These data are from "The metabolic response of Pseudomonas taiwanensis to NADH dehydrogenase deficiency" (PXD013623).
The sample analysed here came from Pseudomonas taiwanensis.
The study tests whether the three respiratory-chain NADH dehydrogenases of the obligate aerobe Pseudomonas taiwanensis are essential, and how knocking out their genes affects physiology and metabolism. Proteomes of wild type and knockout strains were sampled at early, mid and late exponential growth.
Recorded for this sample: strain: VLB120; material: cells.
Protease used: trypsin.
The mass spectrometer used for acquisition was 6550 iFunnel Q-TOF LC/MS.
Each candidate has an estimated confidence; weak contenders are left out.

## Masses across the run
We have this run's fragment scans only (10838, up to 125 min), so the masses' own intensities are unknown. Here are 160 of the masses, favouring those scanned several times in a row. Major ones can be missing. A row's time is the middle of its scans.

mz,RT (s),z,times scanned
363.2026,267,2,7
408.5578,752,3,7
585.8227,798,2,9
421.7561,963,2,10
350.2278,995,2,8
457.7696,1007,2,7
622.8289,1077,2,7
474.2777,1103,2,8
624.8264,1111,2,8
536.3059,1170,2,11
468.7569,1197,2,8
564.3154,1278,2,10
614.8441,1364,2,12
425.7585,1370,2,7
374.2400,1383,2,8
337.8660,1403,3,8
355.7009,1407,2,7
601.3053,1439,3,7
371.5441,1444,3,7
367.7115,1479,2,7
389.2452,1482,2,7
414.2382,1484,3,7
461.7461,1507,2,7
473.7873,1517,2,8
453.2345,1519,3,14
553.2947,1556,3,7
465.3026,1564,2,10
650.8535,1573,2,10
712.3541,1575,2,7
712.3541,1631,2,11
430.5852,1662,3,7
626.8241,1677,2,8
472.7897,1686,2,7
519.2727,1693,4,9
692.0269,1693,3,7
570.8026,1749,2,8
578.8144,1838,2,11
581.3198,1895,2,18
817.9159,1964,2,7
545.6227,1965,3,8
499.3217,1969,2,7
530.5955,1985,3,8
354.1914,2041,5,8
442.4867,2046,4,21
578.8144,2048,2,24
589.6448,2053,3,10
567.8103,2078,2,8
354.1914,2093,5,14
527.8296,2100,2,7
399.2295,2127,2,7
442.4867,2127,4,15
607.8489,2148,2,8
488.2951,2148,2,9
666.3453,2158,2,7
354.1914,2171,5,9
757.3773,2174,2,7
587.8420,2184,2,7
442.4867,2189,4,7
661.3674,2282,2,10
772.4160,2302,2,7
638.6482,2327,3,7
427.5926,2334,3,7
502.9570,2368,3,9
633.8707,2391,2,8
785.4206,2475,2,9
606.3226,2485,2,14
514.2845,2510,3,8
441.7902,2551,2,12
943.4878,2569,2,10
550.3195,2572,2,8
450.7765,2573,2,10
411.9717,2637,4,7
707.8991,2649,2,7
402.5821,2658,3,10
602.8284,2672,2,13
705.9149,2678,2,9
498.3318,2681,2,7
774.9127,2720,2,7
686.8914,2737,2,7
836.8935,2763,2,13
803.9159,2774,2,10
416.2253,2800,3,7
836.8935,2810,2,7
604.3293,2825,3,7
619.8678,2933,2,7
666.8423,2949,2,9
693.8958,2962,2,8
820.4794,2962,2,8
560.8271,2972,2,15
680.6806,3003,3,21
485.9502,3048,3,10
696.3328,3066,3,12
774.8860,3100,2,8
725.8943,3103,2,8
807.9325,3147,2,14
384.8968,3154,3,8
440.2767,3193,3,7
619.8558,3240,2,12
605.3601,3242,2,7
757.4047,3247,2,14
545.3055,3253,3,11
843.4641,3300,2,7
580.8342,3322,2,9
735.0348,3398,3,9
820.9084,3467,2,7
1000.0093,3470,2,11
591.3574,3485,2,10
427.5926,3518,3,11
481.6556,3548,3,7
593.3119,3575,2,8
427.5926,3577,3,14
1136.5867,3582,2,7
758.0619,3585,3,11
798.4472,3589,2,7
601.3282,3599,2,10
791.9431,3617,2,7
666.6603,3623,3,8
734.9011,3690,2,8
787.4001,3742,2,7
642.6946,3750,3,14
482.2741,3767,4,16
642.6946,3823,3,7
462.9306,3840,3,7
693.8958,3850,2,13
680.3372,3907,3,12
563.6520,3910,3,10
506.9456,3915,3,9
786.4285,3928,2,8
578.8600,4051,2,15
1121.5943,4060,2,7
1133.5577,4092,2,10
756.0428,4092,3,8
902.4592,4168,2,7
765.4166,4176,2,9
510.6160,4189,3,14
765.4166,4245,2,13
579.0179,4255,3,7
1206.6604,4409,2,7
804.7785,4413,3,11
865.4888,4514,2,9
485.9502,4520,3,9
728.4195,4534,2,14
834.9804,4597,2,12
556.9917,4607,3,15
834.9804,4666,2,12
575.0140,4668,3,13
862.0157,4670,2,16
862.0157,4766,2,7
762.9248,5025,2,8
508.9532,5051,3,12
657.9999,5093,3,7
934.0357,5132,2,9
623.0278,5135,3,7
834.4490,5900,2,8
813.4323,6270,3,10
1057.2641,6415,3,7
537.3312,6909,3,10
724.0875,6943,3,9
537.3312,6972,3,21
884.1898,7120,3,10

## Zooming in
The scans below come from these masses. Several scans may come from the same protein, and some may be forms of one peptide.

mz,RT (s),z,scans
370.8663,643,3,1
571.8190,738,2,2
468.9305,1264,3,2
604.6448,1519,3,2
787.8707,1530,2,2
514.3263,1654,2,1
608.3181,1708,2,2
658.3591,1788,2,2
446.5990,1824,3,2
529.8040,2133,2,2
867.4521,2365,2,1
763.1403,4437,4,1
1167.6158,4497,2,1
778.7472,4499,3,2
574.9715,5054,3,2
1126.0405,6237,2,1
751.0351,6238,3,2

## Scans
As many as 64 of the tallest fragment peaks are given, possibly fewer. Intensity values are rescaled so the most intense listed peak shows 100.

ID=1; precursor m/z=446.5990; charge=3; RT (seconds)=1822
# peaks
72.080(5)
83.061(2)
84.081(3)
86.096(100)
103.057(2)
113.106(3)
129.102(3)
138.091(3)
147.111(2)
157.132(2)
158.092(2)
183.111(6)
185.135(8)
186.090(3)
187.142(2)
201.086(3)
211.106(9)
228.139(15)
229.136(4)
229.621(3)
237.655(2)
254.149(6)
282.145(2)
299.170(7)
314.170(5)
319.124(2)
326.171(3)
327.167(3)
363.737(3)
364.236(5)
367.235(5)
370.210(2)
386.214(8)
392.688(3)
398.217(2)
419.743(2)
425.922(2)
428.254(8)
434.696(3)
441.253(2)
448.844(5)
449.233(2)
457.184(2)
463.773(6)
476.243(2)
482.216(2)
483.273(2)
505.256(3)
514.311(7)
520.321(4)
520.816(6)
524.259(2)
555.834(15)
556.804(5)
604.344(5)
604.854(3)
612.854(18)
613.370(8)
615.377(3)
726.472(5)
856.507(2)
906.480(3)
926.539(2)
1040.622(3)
Peptide call: LNALAEIVKPNR
Match confidence: 99%
Next best: -
Fragment ions: imm. V at 72.080 | imm. K-NH3 at 84.081 | imm. L/I at 86.096 | y1-NH3 at 158.092 | internal AE at 201.086 | b2-NH3 at 211.106 | b2 at 228.139 | b3-NH3 at 282.145 | b3 at 299.170 | internal LAE at 314.170 | y6++ at 363.737 | internal NALA at 370.210 | y3 at 386.214 | y7-NH3++ at 419.743 | y7++ at 428.254 | y8++ at 463.773 | y4 at 514.311 | y9++ at 520.321 | y10++ at 555.834 | y11-NH3++ at 604.344 | y11++ at 612.854 | y5 at 613.370 | y6 at 726.472 | y8 at 926.539

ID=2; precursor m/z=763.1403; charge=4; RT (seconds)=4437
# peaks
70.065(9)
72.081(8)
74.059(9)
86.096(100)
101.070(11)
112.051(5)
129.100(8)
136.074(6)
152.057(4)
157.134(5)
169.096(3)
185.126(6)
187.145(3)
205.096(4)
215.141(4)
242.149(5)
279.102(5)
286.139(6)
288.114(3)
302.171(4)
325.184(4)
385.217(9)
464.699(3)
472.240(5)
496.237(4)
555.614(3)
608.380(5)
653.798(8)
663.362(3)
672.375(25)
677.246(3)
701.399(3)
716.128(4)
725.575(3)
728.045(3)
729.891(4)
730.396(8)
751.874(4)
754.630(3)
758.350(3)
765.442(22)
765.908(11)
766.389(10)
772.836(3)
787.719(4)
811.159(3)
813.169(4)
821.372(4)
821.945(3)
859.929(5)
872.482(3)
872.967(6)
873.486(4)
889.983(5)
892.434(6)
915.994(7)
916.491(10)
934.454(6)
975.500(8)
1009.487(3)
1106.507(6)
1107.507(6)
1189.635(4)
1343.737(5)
Peptide call: IATGEYDALGDISTLADPGVVQHLIDTHK
Match confidence: 90%
Next best: -
Fragment ions: imm. P at 70.065 | imm. V at 72.081 | y1++ at 74.059 | imm. L/I at 86.096 | imm. Q at 101.070 | imm. Y at 136.074 | a2 at 157.134 | b2 at 185.126 | internal TL-CO at 187.145 | internal TL at 215.141 | internal ALG at 242.149 | internal LGD at 286.139 | internal IST at 302.171 | b4-H2O at 325.184 | y3 at 385.217 | b5 at 472.240 | y12-H2O++ at 663.362 | y12++ at 672.375 | y13++ at 729.891 | b8 at 821.372 | y15++ at 821.945 | y16++ at 872.482 | y17++ at 915.994 | y17++ isotope at 916.491 | b9 at 934.454 | b11 at 1106.507 | b11 isotope at 1107.507 | y12 at 1343.737

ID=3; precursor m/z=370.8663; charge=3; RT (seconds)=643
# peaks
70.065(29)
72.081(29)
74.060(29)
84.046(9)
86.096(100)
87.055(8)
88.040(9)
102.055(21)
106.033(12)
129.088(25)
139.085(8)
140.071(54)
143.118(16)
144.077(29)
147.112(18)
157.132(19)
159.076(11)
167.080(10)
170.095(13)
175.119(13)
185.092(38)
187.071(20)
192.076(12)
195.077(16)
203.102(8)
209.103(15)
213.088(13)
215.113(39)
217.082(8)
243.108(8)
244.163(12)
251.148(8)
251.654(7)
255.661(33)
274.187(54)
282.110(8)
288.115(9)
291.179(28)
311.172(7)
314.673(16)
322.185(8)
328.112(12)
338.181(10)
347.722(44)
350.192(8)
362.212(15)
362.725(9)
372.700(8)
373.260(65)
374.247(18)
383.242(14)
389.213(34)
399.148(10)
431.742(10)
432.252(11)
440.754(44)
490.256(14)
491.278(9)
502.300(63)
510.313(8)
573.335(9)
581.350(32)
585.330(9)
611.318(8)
Peptide call: ETDAIAHVVR
Match confidence: 99%
Next best: -
Fragment ions: imm. V at 72.081 | imm. T at 74.060 | imm. L/I at 86.096 | imm. D at 88.040 | a1 at 102.055 | internal DA-CO at 159.076 | y1 at 175.119 | internal DA at 187.071 | a2 at 203.102 | internal AH at 209.103 | b2-H2O at 213.088 | internal TD at 217.082 | y4++ at 255.661 | y2 at 274.187 | y5++ at 291.179 | internal IAH at 322.185 | b3-H2O at 328.112 | y6++ at 347.722 | y3 at 373.260 | y7++ at 383.242 | b4-H2O at 399.148 | y8++ at 440.754 | y9++ at 491.278 | y4 at 510.313 | y5 at 581.350

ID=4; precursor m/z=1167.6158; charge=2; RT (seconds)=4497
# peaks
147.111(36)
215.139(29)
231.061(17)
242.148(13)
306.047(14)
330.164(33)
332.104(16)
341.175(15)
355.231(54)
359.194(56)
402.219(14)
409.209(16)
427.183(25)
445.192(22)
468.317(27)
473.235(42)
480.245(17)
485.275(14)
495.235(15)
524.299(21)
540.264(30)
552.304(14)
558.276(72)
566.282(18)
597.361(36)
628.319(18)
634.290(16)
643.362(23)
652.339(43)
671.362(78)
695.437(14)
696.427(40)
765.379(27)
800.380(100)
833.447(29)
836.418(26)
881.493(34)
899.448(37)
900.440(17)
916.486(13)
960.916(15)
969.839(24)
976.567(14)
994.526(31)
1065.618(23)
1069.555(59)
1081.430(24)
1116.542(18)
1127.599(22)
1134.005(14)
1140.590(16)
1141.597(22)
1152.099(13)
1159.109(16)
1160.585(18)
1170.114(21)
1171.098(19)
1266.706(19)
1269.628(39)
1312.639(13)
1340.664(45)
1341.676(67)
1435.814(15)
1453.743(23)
Peptide call: ILDDTLPLLAEAGIVPTENPDK
Match confidence: 99%
Next best: -
Fragment ions: y1 at 147.111 | internal TL at 215.139 | internal DD at 231.061 | internal AGI at 242.148 | internal DTL at 330.164 | y3-H2O at 341.175 | y3 at 359.194 | internal LDDT at 445.192 | y4 at 473.235 | b5-H2O at 540.264 | b5 at 558.276 | a6 at 643.362 | b6 at 671.362 | y7 at 800.380 | b8 at 881.493 | y8 at 899.448 | b9-H2O at 976.567 | y9-H2O at 994.526 | b10 at 1065.618 | y10 at 1069.555 | y11 at 1140.590 | y11 isotope at 1141.597 | precursor-NH3++ at 1159.109 | y12 at 1269.628 | y13 at 1340.664 | y13 isotope at 1341.676 | b14 at 1435.814 | y14 at 1453.743

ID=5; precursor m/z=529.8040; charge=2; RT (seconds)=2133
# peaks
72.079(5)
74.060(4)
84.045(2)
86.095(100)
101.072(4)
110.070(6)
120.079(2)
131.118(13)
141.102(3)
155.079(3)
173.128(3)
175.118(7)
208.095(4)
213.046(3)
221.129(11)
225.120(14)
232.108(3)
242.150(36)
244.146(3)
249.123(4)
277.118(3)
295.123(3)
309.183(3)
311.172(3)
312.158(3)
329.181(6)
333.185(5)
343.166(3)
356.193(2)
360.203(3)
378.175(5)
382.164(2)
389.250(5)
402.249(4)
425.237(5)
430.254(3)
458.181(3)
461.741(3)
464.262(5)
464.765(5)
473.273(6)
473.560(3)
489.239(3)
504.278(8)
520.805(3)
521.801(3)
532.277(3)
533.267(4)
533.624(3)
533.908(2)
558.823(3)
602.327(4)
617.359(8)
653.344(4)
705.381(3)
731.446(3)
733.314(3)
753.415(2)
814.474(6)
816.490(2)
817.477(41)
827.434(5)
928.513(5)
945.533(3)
Peptide call: IQSLIDTLR
Match confidence: 90%
Next best: -
Fragment ions: imm. T at 74.060 | imm. Q-NH3 at 84.045 | imm. L/I at 86.095 | imm. Q at 101.072 | y1 at 175.118 | b2-NH3 at 225.120 | b2 at 242.150 | y5++ at 309.183 | b3-H2O at 311.172 | b3-NH3 at 312.158 | b3 at 329.181 | y3 at 389.250 | b4-NH3 at 425.237 | y8-H2O++ at 464.262 | y8-NH3++ at 464.765 | y8++ at 473.273 | y4 at 504.278 | precursor-H2O++ at 520.805 | y5 at 617.359 | b6-NH3 at 653.344 | b7-H2O at 753.415 | y7 at 817.477 | y8-NH3 at 928.513 | y8 at 945.533

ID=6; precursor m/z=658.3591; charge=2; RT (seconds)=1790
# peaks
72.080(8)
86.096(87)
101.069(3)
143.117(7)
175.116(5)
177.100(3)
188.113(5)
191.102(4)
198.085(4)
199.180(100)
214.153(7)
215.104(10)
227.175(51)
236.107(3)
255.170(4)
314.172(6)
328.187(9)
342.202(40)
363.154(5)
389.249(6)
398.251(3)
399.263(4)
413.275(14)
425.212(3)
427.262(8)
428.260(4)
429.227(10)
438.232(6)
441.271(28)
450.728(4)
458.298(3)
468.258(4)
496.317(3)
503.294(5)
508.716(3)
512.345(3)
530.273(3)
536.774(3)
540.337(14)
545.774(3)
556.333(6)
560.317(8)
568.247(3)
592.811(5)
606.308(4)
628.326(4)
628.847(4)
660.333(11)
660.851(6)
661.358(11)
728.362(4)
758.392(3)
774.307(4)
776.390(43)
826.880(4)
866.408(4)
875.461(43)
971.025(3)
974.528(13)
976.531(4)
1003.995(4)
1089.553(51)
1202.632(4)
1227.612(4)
Peptide call: IIDVVDTGNTLR
Match confidence: 99%
Next best: -
Fragment ions: imm. V at 72.080 | imm. L/I at 86.096 | y1 at 175.116 | a2 at 199.180 | internal DV at 215.104 | b2 at 227.175 | internal DVV at 314.172 | internal IDV at 328.187 | b3 at 342.202 | y3 at 389.249 | a4 at 413.275 | y8-H2O++ at 429.227 | y8++ at 438.232 | b4 at 441.271 | y4 at 503.294 | a5 at 512.345 | y10-NH3++ at 536.774 | b5 at 540.337 | y5 at 560.317 | y11-H2O++ at 592.811 | y6 at 661.358 | y7 at 776.390 | y8 at 875.461 | y9 at 974.528 | y10 at 1089.553 | y11 at 1202.632

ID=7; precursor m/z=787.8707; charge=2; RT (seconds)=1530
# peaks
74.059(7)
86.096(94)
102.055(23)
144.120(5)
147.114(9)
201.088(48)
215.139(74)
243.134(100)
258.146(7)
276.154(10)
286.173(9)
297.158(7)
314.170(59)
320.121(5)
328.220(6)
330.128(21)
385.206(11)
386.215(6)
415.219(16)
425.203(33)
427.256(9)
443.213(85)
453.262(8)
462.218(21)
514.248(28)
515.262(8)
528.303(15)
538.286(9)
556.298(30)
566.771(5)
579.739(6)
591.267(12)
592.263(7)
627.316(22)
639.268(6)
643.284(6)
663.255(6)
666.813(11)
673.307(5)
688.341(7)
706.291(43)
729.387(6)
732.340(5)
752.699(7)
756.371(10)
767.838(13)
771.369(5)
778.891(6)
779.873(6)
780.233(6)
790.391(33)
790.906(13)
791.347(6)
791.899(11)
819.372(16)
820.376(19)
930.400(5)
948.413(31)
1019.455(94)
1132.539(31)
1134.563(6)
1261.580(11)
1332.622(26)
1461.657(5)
Peptide call: IEAEIAELDEGEEK
Match confidence: 95%
Next best: -
Fragment ions: imm. L/I at 86.096 | imm. E at 102.055 | y1 at 147.114 | internal EA at 201.088 | a2 at 215.139 | b2 at 243.134 | y2-H2O at 258.146 | y2 at 276.154 | a3 at 286.173 | b3 at 314.170 | internal EAE at 330.128 | internal AEIA at 385.206 | a4 at 415.219 | b4-H2O at 425.203 | internal IAEL at 427.256 | b4 at 443.213 | y4 at 462.218 | a5 at 528.303 | b5-H2O at 538.286 | b5 at 556.298 | y10++ at 566.771 | y5 at 591.267 | y12++ at 666.813 | y6 at 706.291 | b7 at 756.371 | y7 at 819.372 | y8-H2O at 930.400 | y8 at 948.413 | y9 at 1019.455 | y10 at 1132.539 | y11 at 1261.580 | y12 at 1332.622 | y13 at 1461.657

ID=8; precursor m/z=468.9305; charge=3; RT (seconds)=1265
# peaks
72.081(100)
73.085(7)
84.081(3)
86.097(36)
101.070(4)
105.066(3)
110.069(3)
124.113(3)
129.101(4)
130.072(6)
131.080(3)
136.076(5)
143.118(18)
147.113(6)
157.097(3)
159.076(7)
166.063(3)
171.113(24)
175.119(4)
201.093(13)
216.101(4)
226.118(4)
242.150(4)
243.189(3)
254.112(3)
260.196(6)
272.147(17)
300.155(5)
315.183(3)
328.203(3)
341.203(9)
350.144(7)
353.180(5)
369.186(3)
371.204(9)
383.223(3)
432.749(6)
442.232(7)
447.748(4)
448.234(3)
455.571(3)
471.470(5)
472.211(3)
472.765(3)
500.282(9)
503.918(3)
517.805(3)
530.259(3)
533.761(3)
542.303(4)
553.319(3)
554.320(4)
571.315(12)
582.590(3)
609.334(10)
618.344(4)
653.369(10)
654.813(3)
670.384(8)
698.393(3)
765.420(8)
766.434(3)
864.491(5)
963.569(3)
Peptide call: VAEAAVVGVPHDIK
Match confidence: 99%
Next best: -
Fragment ions: imm. V at 72.081 | imm. V isotope at 73.085 | imm. K-NH3 at 84.081 | imm. L/I at 86.097 | imm. H at 110.069 | y1-H2O at 129.101 | a2 at 143.118 | y1 at 147.113 | internal VG at 157.097 | b2 at 171.113 | internal AAV at 242.150 | y2 at 260.196 | b3 at 300.155 | internal PHD at 350.144 | b4-H2O at 353.180 | y7++ at 383.223 | y8++ at 432.749 | b5 at 442.232 | y10++ at 517.805 | y11++ at 553.319 | y5 at 609.334 | y13++ at 653.369 | y7 at 765.420 | y8 at 864.491 | y9 at 963.569

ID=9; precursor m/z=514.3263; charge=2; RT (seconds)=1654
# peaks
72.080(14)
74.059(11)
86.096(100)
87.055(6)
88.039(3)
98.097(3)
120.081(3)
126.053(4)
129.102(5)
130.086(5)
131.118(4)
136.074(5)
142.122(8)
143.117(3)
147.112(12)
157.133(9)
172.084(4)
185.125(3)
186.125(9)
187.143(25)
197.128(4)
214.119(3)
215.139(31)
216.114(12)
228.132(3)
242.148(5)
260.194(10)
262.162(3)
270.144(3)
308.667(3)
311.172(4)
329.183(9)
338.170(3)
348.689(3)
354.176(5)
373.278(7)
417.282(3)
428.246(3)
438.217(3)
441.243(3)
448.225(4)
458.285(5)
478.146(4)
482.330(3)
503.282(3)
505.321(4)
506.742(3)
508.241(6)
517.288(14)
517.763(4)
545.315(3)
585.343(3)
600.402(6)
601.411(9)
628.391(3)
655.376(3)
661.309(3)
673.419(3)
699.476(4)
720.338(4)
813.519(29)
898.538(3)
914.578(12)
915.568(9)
Peptide call: ITNVQVILK
Match confidence: 99%
Next best: -
Fragment ions: imm. V at 72.080 | imm. T at 74.059 | imm. L/I at 86.096 | imm. N at 87.055 | y1-H2O at 129.102 | y1-NH3 at 130.086 | y1 at 147.112 | internal NV-CO at 186.125 | a2 at 187.143 | b2-H2O at 197.128 | internal NV at 214.119 | b2 at 215.139 | internal VQ at 228.132 | y2 at 260.194 | b3-H2O at 311.172 | b3 at 329.183 | y3 at 373.278 | b4 at 428.246 | internal NVQV at 441.243 | precursor-H2O++ at 505.321 | y5 at 600.402 | b6 at 655.376 | y6 at 699.476 | y7 at 813.519 | y8 at 914.578

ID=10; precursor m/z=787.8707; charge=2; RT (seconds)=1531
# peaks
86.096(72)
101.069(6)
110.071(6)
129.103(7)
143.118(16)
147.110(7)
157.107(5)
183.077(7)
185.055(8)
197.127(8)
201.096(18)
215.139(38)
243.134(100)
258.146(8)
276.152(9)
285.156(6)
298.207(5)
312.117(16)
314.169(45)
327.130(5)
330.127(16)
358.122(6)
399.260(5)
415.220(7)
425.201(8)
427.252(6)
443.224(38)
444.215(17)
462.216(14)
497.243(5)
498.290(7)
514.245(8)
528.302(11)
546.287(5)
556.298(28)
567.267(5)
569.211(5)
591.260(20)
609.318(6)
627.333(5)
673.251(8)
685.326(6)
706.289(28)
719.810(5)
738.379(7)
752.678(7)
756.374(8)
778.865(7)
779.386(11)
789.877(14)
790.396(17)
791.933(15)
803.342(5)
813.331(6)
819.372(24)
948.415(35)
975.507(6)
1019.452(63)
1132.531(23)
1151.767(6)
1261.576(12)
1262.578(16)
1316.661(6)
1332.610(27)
The same precursor as scan 7 and at about the same time. Shared peaks include scan 7's y5, y6, y7, y8, y9, y10, y11 and y12.
Peptide call: IEAEIAELDEGEEK
Match confidence: 98%
Next best: -
Fragment ions: imm. L/I at 86.096 | y1-H2O at 129.103 | y1 at 147.110 | a2 at 215.139 | b2 at 243.134 | y2-H2O at 258.146 | y2 at 276.152 | internal EAE-H2O at 312.117 | b3 at 314.169 | internal EAE at 330.127 | b4-H2O at 425.201 | internal IAEL at 427.252 | y4-H2O at 444.215 | y4 at 462.216 | a5 at 528.302 | b5 at 556.298 | y5 at 591.260 | b6-H2O at 609.318 | b6 at 627.333 | y6 at 706.289 | b7 at 756.374 | precursor-H2O++ at 778.865 | y7 at 819.372 | y8 at 948.415 | y9 at 1019.452 | y10 at 1132.531 | y11 at 1261.576 | y11 isotope at 1262.578 | y12 at 1332.610

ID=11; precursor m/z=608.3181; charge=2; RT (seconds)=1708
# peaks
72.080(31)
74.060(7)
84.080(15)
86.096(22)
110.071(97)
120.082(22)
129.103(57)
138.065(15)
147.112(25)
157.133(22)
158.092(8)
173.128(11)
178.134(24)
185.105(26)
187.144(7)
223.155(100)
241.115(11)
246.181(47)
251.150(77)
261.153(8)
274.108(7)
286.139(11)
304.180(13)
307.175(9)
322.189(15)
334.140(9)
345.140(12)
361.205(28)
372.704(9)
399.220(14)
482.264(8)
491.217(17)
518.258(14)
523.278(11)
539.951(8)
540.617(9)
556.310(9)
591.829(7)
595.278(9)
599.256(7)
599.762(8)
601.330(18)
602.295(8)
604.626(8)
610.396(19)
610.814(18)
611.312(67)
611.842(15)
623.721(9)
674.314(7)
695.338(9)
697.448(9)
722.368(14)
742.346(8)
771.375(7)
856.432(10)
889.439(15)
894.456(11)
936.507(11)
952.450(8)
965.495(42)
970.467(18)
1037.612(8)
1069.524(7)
Peptide call: HIASADFLDVK
Match confidence: 99%
Next best: -
Fragment ions: imm. V at 72.080 | imm. K-NH3 at 84.080 | imm. L/I at 86.096 | imm. H at 110.071 | imm. F at 120.082 | y1-H2O at 129.103 | y1 at 147.112 | a2 at 223.155 | y2 at 246.181 | b2 at 251.150 | b3-H2O at 304.180 | b3 at 322.189 | internal ADF at 334.140 | internal ASAD at 345.140 | y3 at 361.205 | b6 at 595.278 | b7 at 742.346 | y8 at 894.456 | b9-H2O at 952.450 | y9 at 965.495 | b9 at 970.467 | b10 at 1069.524

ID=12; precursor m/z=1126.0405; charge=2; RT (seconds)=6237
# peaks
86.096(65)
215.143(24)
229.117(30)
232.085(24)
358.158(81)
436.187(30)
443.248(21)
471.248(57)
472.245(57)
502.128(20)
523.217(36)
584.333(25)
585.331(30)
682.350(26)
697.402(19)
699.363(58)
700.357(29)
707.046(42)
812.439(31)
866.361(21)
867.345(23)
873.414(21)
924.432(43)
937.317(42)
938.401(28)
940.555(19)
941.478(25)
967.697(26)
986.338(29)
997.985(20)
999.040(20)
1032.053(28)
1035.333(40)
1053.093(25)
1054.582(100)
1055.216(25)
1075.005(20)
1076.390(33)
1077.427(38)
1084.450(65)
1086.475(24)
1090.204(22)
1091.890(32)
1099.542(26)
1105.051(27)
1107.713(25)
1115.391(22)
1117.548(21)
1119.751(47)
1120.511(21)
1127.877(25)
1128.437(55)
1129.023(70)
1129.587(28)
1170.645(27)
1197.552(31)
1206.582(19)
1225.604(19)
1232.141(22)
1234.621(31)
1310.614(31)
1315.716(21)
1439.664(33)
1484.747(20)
Peptide call: DIEIIDLELIFADLDSC[+57.0215]EK
Match confidence: 90%
Next best: -
Fragment ions: imm. L/I at 86.096 | b2 at 229.117 | b3 at 358.158 | y3 at 436.187 | a4 at 443.248 | b4 at 471.248 | y4 at 523.217 | b5 at 584.333 | b6 at 699.363 | b7 at 812.439 | y7 at 866.361 | b8 at 941.478 | b9 at 1054.582 | y9 at 1084.450 | precursor-NH3++ at 1117.548 | y10 at 1197.552 | y11 at 1310.614 | y12 at 1439.664

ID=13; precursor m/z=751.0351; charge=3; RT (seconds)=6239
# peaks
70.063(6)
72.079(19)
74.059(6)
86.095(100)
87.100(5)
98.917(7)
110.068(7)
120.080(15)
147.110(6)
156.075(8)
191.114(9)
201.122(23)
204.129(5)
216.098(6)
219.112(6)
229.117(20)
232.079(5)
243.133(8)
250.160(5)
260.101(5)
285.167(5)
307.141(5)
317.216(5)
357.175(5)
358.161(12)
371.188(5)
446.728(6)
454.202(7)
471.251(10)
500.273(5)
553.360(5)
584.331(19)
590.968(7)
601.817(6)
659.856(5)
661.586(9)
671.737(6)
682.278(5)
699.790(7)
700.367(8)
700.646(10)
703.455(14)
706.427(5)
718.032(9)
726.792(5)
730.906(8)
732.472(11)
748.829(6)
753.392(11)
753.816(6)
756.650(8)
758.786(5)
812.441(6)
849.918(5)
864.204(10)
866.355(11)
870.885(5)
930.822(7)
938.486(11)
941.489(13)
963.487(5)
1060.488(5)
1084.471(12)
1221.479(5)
Same neutral mass as scan 12, in a different charge state and at about the same time. Shared peaks include that scan's b2, b3, b4, b5, b7, b8, y7 and y9.
Peptide call: DIEIIDLELIFADLDSC[+57.0215]EK
Match confidence: 99%
Next best: -
Fragment ions: y1++ at 74.059 | imm. L/I at 86.095 | imm. L/I isotope at 87.100 | imm. F at 120.080 | a2 at 201.122 | internal FA at 219.112 | b2 at 229.117 | internal IE at 243.133 | b3 at 358.161 | b4 at 471.251 | b5 at 584.331 | b7 at 812.441 | y7 at 866.355 | y16-H2O++ at 938.486 | b8 at 941.489 | y9 at 1084.471

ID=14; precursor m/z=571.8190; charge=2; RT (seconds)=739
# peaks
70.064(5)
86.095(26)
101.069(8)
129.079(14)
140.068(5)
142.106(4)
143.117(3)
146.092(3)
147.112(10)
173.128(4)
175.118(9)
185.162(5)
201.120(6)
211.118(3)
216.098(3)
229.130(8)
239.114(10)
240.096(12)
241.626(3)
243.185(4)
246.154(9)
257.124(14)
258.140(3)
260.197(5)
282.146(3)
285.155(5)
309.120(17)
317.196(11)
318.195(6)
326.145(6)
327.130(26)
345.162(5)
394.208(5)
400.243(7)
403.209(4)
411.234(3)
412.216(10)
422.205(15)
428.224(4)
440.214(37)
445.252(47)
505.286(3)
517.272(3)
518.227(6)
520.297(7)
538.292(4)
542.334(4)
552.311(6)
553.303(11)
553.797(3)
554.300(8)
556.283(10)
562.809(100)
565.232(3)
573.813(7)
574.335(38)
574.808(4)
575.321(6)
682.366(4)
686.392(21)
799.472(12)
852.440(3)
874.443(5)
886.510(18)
Peptide call: QQSLLQGAAAR
Match confidence: 90%
Next best: -
Fragment ions: imm. L/I at 86.095 | a1 at 101.069 | y1 at 175.118 | internal QS at 216.098 | a2 at 229.130 | b2-H2O at 239.114 | b2-NH3 at 240.096 | y2 at 246.154 | b2 at 257.124 | y3 at 317.196 | b3-H2O at 326.145 | b3-NH3 at 327.130 | y8++ at 400.243 | y5-NH3 at 428.224 | b4-NH3 at 440.214 | y5 at 445.252 | b5-H2O at 552.311 | b5-NH3 at 553.303 | y6-NH3 at 556.283 | precursor-H2O++ at 562.809 | y7 at 686.392 | y8 at 799.472 | y9 at 886.510

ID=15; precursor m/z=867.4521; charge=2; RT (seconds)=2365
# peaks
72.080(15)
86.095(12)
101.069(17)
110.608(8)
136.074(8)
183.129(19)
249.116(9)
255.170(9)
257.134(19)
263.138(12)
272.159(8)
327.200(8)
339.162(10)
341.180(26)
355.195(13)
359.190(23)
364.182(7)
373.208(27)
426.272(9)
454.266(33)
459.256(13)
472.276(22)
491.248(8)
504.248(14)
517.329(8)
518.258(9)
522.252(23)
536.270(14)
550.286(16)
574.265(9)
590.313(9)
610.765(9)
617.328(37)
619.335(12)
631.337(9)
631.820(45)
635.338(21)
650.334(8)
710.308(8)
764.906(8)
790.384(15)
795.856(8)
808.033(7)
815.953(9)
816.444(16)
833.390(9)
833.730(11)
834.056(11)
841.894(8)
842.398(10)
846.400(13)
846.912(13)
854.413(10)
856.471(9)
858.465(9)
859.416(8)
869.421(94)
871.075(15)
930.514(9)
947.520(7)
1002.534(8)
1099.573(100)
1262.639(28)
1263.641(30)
Peptide call: ISATVYPGGSGIVDIER
Match confidence: 90%
Next best: -
Fragment ions: imm. V at 72.080 | imm. L/I at 86.095 | imm. Y at 136.074 | b3 at 272.159 | b4-H2O at 355.195 | internal SATV at 359.190 | b4 at 373.208 | b5-H2O at 454.266 | b5 at 472.276 | y11++ at 550.286 | b6-H2O at 617.328 | y5 at 631.337 | y12++ at 631.820 | b6 at 635.338 | y11 at 1099.573 | y12 at 1262.639 | y12 isotope at 1263.641

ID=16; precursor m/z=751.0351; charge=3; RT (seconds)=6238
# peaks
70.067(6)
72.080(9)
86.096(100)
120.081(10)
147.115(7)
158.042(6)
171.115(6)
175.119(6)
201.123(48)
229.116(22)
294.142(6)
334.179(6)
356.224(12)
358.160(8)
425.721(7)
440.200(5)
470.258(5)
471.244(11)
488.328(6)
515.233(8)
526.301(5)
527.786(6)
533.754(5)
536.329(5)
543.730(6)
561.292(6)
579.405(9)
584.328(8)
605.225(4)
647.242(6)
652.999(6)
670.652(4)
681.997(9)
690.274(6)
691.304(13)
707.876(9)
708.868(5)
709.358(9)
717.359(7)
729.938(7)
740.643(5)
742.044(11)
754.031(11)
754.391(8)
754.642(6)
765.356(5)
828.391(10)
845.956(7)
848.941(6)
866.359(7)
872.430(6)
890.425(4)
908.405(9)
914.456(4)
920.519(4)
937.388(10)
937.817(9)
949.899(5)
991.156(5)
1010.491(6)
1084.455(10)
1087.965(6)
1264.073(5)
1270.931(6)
The same precursor as scan 13 and at about the same time. Shared peaks include scan 13's b2, b3, b4, b5, y7 and y9.
Peptide call: DIEIIDLELIFADLDSC[+57.0215]EK
Match confidence: 90%
Next best: -
Fragment ions: imm. L/I at 86.096 | imm. F at 120.081 | y1 at 147.115 | a2 at 201.123 | b2 at 229.116 | b3 at 358.160 | b4 at 471.244 | b5 at 584.328 | y7 at 866.359 | y8 at 937.388 | y9 at 1084.455

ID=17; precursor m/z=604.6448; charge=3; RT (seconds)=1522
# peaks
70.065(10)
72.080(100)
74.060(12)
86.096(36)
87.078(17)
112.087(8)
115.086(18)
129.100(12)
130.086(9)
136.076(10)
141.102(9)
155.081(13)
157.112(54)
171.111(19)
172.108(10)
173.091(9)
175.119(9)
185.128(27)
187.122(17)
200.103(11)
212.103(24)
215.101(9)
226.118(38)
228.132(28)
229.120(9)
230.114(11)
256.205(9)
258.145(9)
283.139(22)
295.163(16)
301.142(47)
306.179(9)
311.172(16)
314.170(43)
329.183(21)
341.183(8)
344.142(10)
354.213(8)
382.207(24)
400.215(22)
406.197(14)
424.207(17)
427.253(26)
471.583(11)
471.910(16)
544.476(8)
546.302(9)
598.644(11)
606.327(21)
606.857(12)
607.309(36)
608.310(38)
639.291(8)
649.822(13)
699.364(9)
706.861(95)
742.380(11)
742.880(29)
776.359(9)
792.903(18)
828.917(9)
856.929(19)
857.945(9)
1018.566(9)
Peptide call: VGATAPQAAGVIHTDFEK
Match confidence: 90%
Next best: -
Fragment ions: imm. P at 70.065 | imm. V at 72.080 | y1++ at 74.060 | imm. L/I at 86.096 | a2 at 129.100 | y1-NH3 at 130.086 | internal AT-H2O at 155.081 | internal QA-CO at 172.108 | internal AT at 173.091 | internal QA at 200.103 | internal GAT-H2O at 212.103 | internal PQ at 226.118 | b3 at 228.132 | internal GAT at 230.114 | y2-H2O at 258.145 | b4-H2O at 311.172 | b4 at 329.183 | internal ATAP at 341.183 | b5-H2O at 382.207 | b5 at 400.215 | y3-NH3 at 406.197 | precursor-H2O+++ at 598.644 | b7-H2O at 607.309 | b7-NH3 at 608.310 | y5 at 639.291 | y12-NH3++ at 649.822 | y13++ at 706.861 | y14++ at 742.380 | y6 at 776.359 | y15++ at 792.903 | y17++ at 856.929 | b12-H2O at 1018.566

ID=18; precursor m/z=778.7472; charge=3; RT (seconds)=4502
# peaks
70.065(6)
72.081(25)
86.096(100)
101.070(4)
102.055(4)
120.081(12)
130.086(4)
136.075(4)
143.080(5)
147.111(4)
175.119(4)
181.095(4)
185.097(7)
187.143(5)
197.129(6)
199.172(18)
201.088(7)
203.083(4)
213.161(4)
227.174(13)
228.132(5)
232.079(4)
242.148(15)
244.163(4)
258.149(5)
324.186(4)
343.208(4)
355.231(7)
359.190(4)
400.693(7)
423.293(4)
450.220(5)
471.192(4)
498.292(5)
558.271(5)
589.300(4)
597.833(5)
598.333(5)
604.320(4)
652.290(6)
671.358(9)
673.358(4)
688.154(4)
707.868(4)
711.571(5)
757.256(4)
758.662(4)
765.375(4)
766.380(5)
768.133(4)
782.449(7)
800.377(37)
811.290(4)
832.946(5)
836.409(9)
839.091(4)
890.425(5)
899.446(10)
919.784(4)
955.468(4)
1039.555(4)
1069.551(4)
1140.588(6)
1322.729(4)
The same neutral mass as scan 4, in a different charge state and at about the same time. Recurring here: scan 4's b5, b6, y1, y3, y7, y8, y10 and y11.
Peptide call: ILDDTLPLLAEAGIVPTENPDK
Match confidence: 90%
Next best: -
Fragment ions: imm. P at 70.065 | imm. V at 72.081 | imm. L/I at 86.096 | imm. E at 102.055 | y1-NH3 at 130.086 | y1 at 147.111 | internal VP at 197.129 | internal AE at 201.088 | internal IV at 213.161 | b2 at 227.174 | internal AGI at 242.148 | b3-H2O at 324.186 | y3 at 359.190 | y7++ at 400.693 | y8++ at 450.220 | b5 at 558.271 | b6 at 671.358 | y7 at 800.377 | y8 at 899.446 | y10 at 1069.551 | y11 at 1140.588 | b13 at 1322.729

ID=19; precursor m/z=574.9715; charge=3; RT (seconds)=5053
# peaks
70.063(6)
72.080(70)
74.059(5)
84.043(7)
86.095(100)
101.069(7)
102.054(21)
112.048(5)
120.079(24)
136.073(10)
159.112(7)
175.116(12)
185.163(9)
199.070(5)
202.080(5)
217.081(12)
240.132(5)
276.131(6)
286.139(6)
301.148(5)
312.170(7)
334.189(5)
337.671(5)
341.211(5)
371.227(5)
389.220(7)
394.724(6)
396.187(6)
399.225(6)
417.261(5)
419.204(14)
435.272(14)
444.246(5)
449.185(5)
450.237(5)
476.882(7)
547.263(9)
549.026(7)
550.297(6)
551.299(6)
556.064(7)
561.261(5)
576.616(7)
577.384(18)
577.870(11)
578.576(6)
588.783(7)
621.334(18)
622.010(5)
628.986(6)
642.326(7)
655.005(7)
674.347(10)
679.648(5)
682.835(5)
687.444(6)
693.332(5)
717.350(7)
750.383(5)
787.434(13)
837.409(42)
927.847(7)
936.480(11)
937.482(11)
Peptide call: IGDLFQLVSEADFIR
Match confidence: 99%
Next best: -
Fragment ions: imm. V at 72.080 | imm. E-H2O at 84.043 | imm. L/I at 86.095 | imm. E at 102.054 | imm. F at 120.079 | y1 at 175.116 | internal SE-H2O at 199.070 | internal SE at 217.081 | b3 at 286.139 | a4 at 371.227 | internal LFQ at 389.220 | b4 at 399.225 | y3-H2O at 417.261 | y7++ at 419.204 | y3 at 435.272 | y4 at 550.297 | y5 at 621.334 | b6 at 674.347 | y6 at 750.383 | b7 at 787.434 | y7 at 837.409 | y8 at 936.480 | y8 isotope at 937.482

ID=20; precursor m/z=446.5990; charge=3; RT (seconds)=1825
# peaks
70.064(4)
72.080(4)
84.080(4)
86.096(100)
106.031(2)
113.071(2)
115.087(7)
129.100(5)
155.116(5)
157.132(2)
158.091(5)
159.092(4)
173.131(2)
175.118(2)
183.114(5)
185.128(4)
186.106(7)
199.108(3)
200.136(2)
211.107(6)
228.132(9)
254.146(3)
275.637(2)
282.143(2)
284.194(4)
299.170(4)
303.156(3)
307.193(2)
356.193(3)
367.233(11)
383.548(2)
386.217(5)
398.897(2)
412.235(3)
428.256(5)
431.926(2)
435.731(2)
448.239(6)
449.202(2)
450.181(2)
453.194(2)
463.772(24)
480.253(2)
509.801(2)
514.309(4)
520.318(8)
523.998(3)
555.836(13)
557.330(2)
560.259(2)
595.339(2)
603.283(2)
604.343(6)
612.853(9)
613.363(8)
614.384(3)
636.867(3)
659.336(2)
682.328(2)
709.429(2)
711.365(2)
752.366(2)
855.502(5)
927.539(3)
Same precursor as scan 1 and at about the same time. Shared peaks include scan 1's b3, y3, y4, y7++, y8++, y9++, y10++ and y11++.
Peptide call: LNALAEIVKPNR
Match confidence: 99%
Next best: -
Fragment ions: imm. P at 70.064 | imm. V at 72.080 | imm. K-NH3 at 84.080 | imm. L/I at 86.096 | internal AL-CO at 157.132 | y1-NH3 at 158.091 | y1 at 175.118 | internal AL at 185.128 | a2 at 200.136 | b2-NH3 at 211.107 | b2 at 228.132 | b3-NH3 at 282.143 | b3 at 299.170 | y5++ at 307.193 | y3 at 386.217 | y7++ at 428.256 | y8++ at 463.772 | y4 at 514.309 | y9++ at 520.318 | y10++ at 555.836 | y11-NH3++ at 604.343 | y11++ at 612.853 | y6-NH3 at 709.429 | y7 at 855.502

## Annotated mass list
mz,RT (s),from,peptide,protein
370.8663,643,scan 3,ETDAIAHVVR,ychF
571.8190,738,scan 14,QQSLLQGAAAR,raiA
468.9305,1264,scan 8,VAEAAVVGVPHDIK,acs
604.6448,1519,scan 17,VGATAPQAAGVIHTDFEK,ychF
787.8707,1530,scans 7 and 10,IEAEIAELDEGEEK,ychF
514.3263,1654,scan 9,ITNVQVILK,raiA
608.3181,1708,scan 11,HIASADFLDVK,UPF0312 protein HU747_03680 (A0ABR6V2I1)
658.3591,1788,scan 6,IIDVVDTGNTLR,hisG
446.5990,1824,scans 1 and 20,LNALAEIVKPNR,ychF
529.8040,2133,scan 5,IQSLIDTLR,hisG
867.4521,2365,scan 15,ISATVYPGGSGIVDIER,endopeptidase La (A0ABR6V7M0)
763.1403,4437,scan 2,IATGEYDALGDISTLADPGVVQHLIDTHK,acs
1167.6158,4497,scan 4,ILDDTLPLLAEAGIVPTENPDK,hisG
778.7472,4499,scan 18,ILDDTLPLLAEAGIVPTENPDK,hisG
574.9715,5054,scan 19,IGDLFQLVSEADFIR,endopeptidase La (A0ABR6V7M0)
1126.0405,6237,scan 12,DIEIIDLELIFADLDSC[+57.0215]EK,ychF
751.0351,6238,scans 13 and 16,DIEIIDLELIFADLDSC[+57.0215]EK,ychF

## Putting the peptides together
- Scans 1, 3, 7, 10, 12, 13, 16, 17 and 20: 5 peptides of Ribosome-binding ATPase YchF (ychF, A0ABR6V7G6). These scans cover residues 51-62, 96-105, 124-142, 242-255 and 300-317 of its 366 residues.
- Scans 2 and 8: 2 peptides of Acetyl-coenzyme A synthetase (acs, A0ABR6VA93). These scans cover residues 542-555 and 618-646 of its 653 residues.
- Scans 4, 5, 6 and 18: 3 peptides of ATP phosphoribosyltransferase (hisG, A0A7L9GGK3). These scans cover residues 11-32, 152-163 and 194-202 of its 211 residues.
- Scans 9 and 14: 2 peptides of Ribosome hibernation promoting factor (raiA, A0ABR6V4J7). These scans cover residues 34-42 and 92-102 of its 102 residues.
- Scans 15 and 19: 2 peptides of endopeptidase La (HU747_13090, A0ABR6V7M0). These scans cover residues 503-517 and 588-604 of its 812 residues.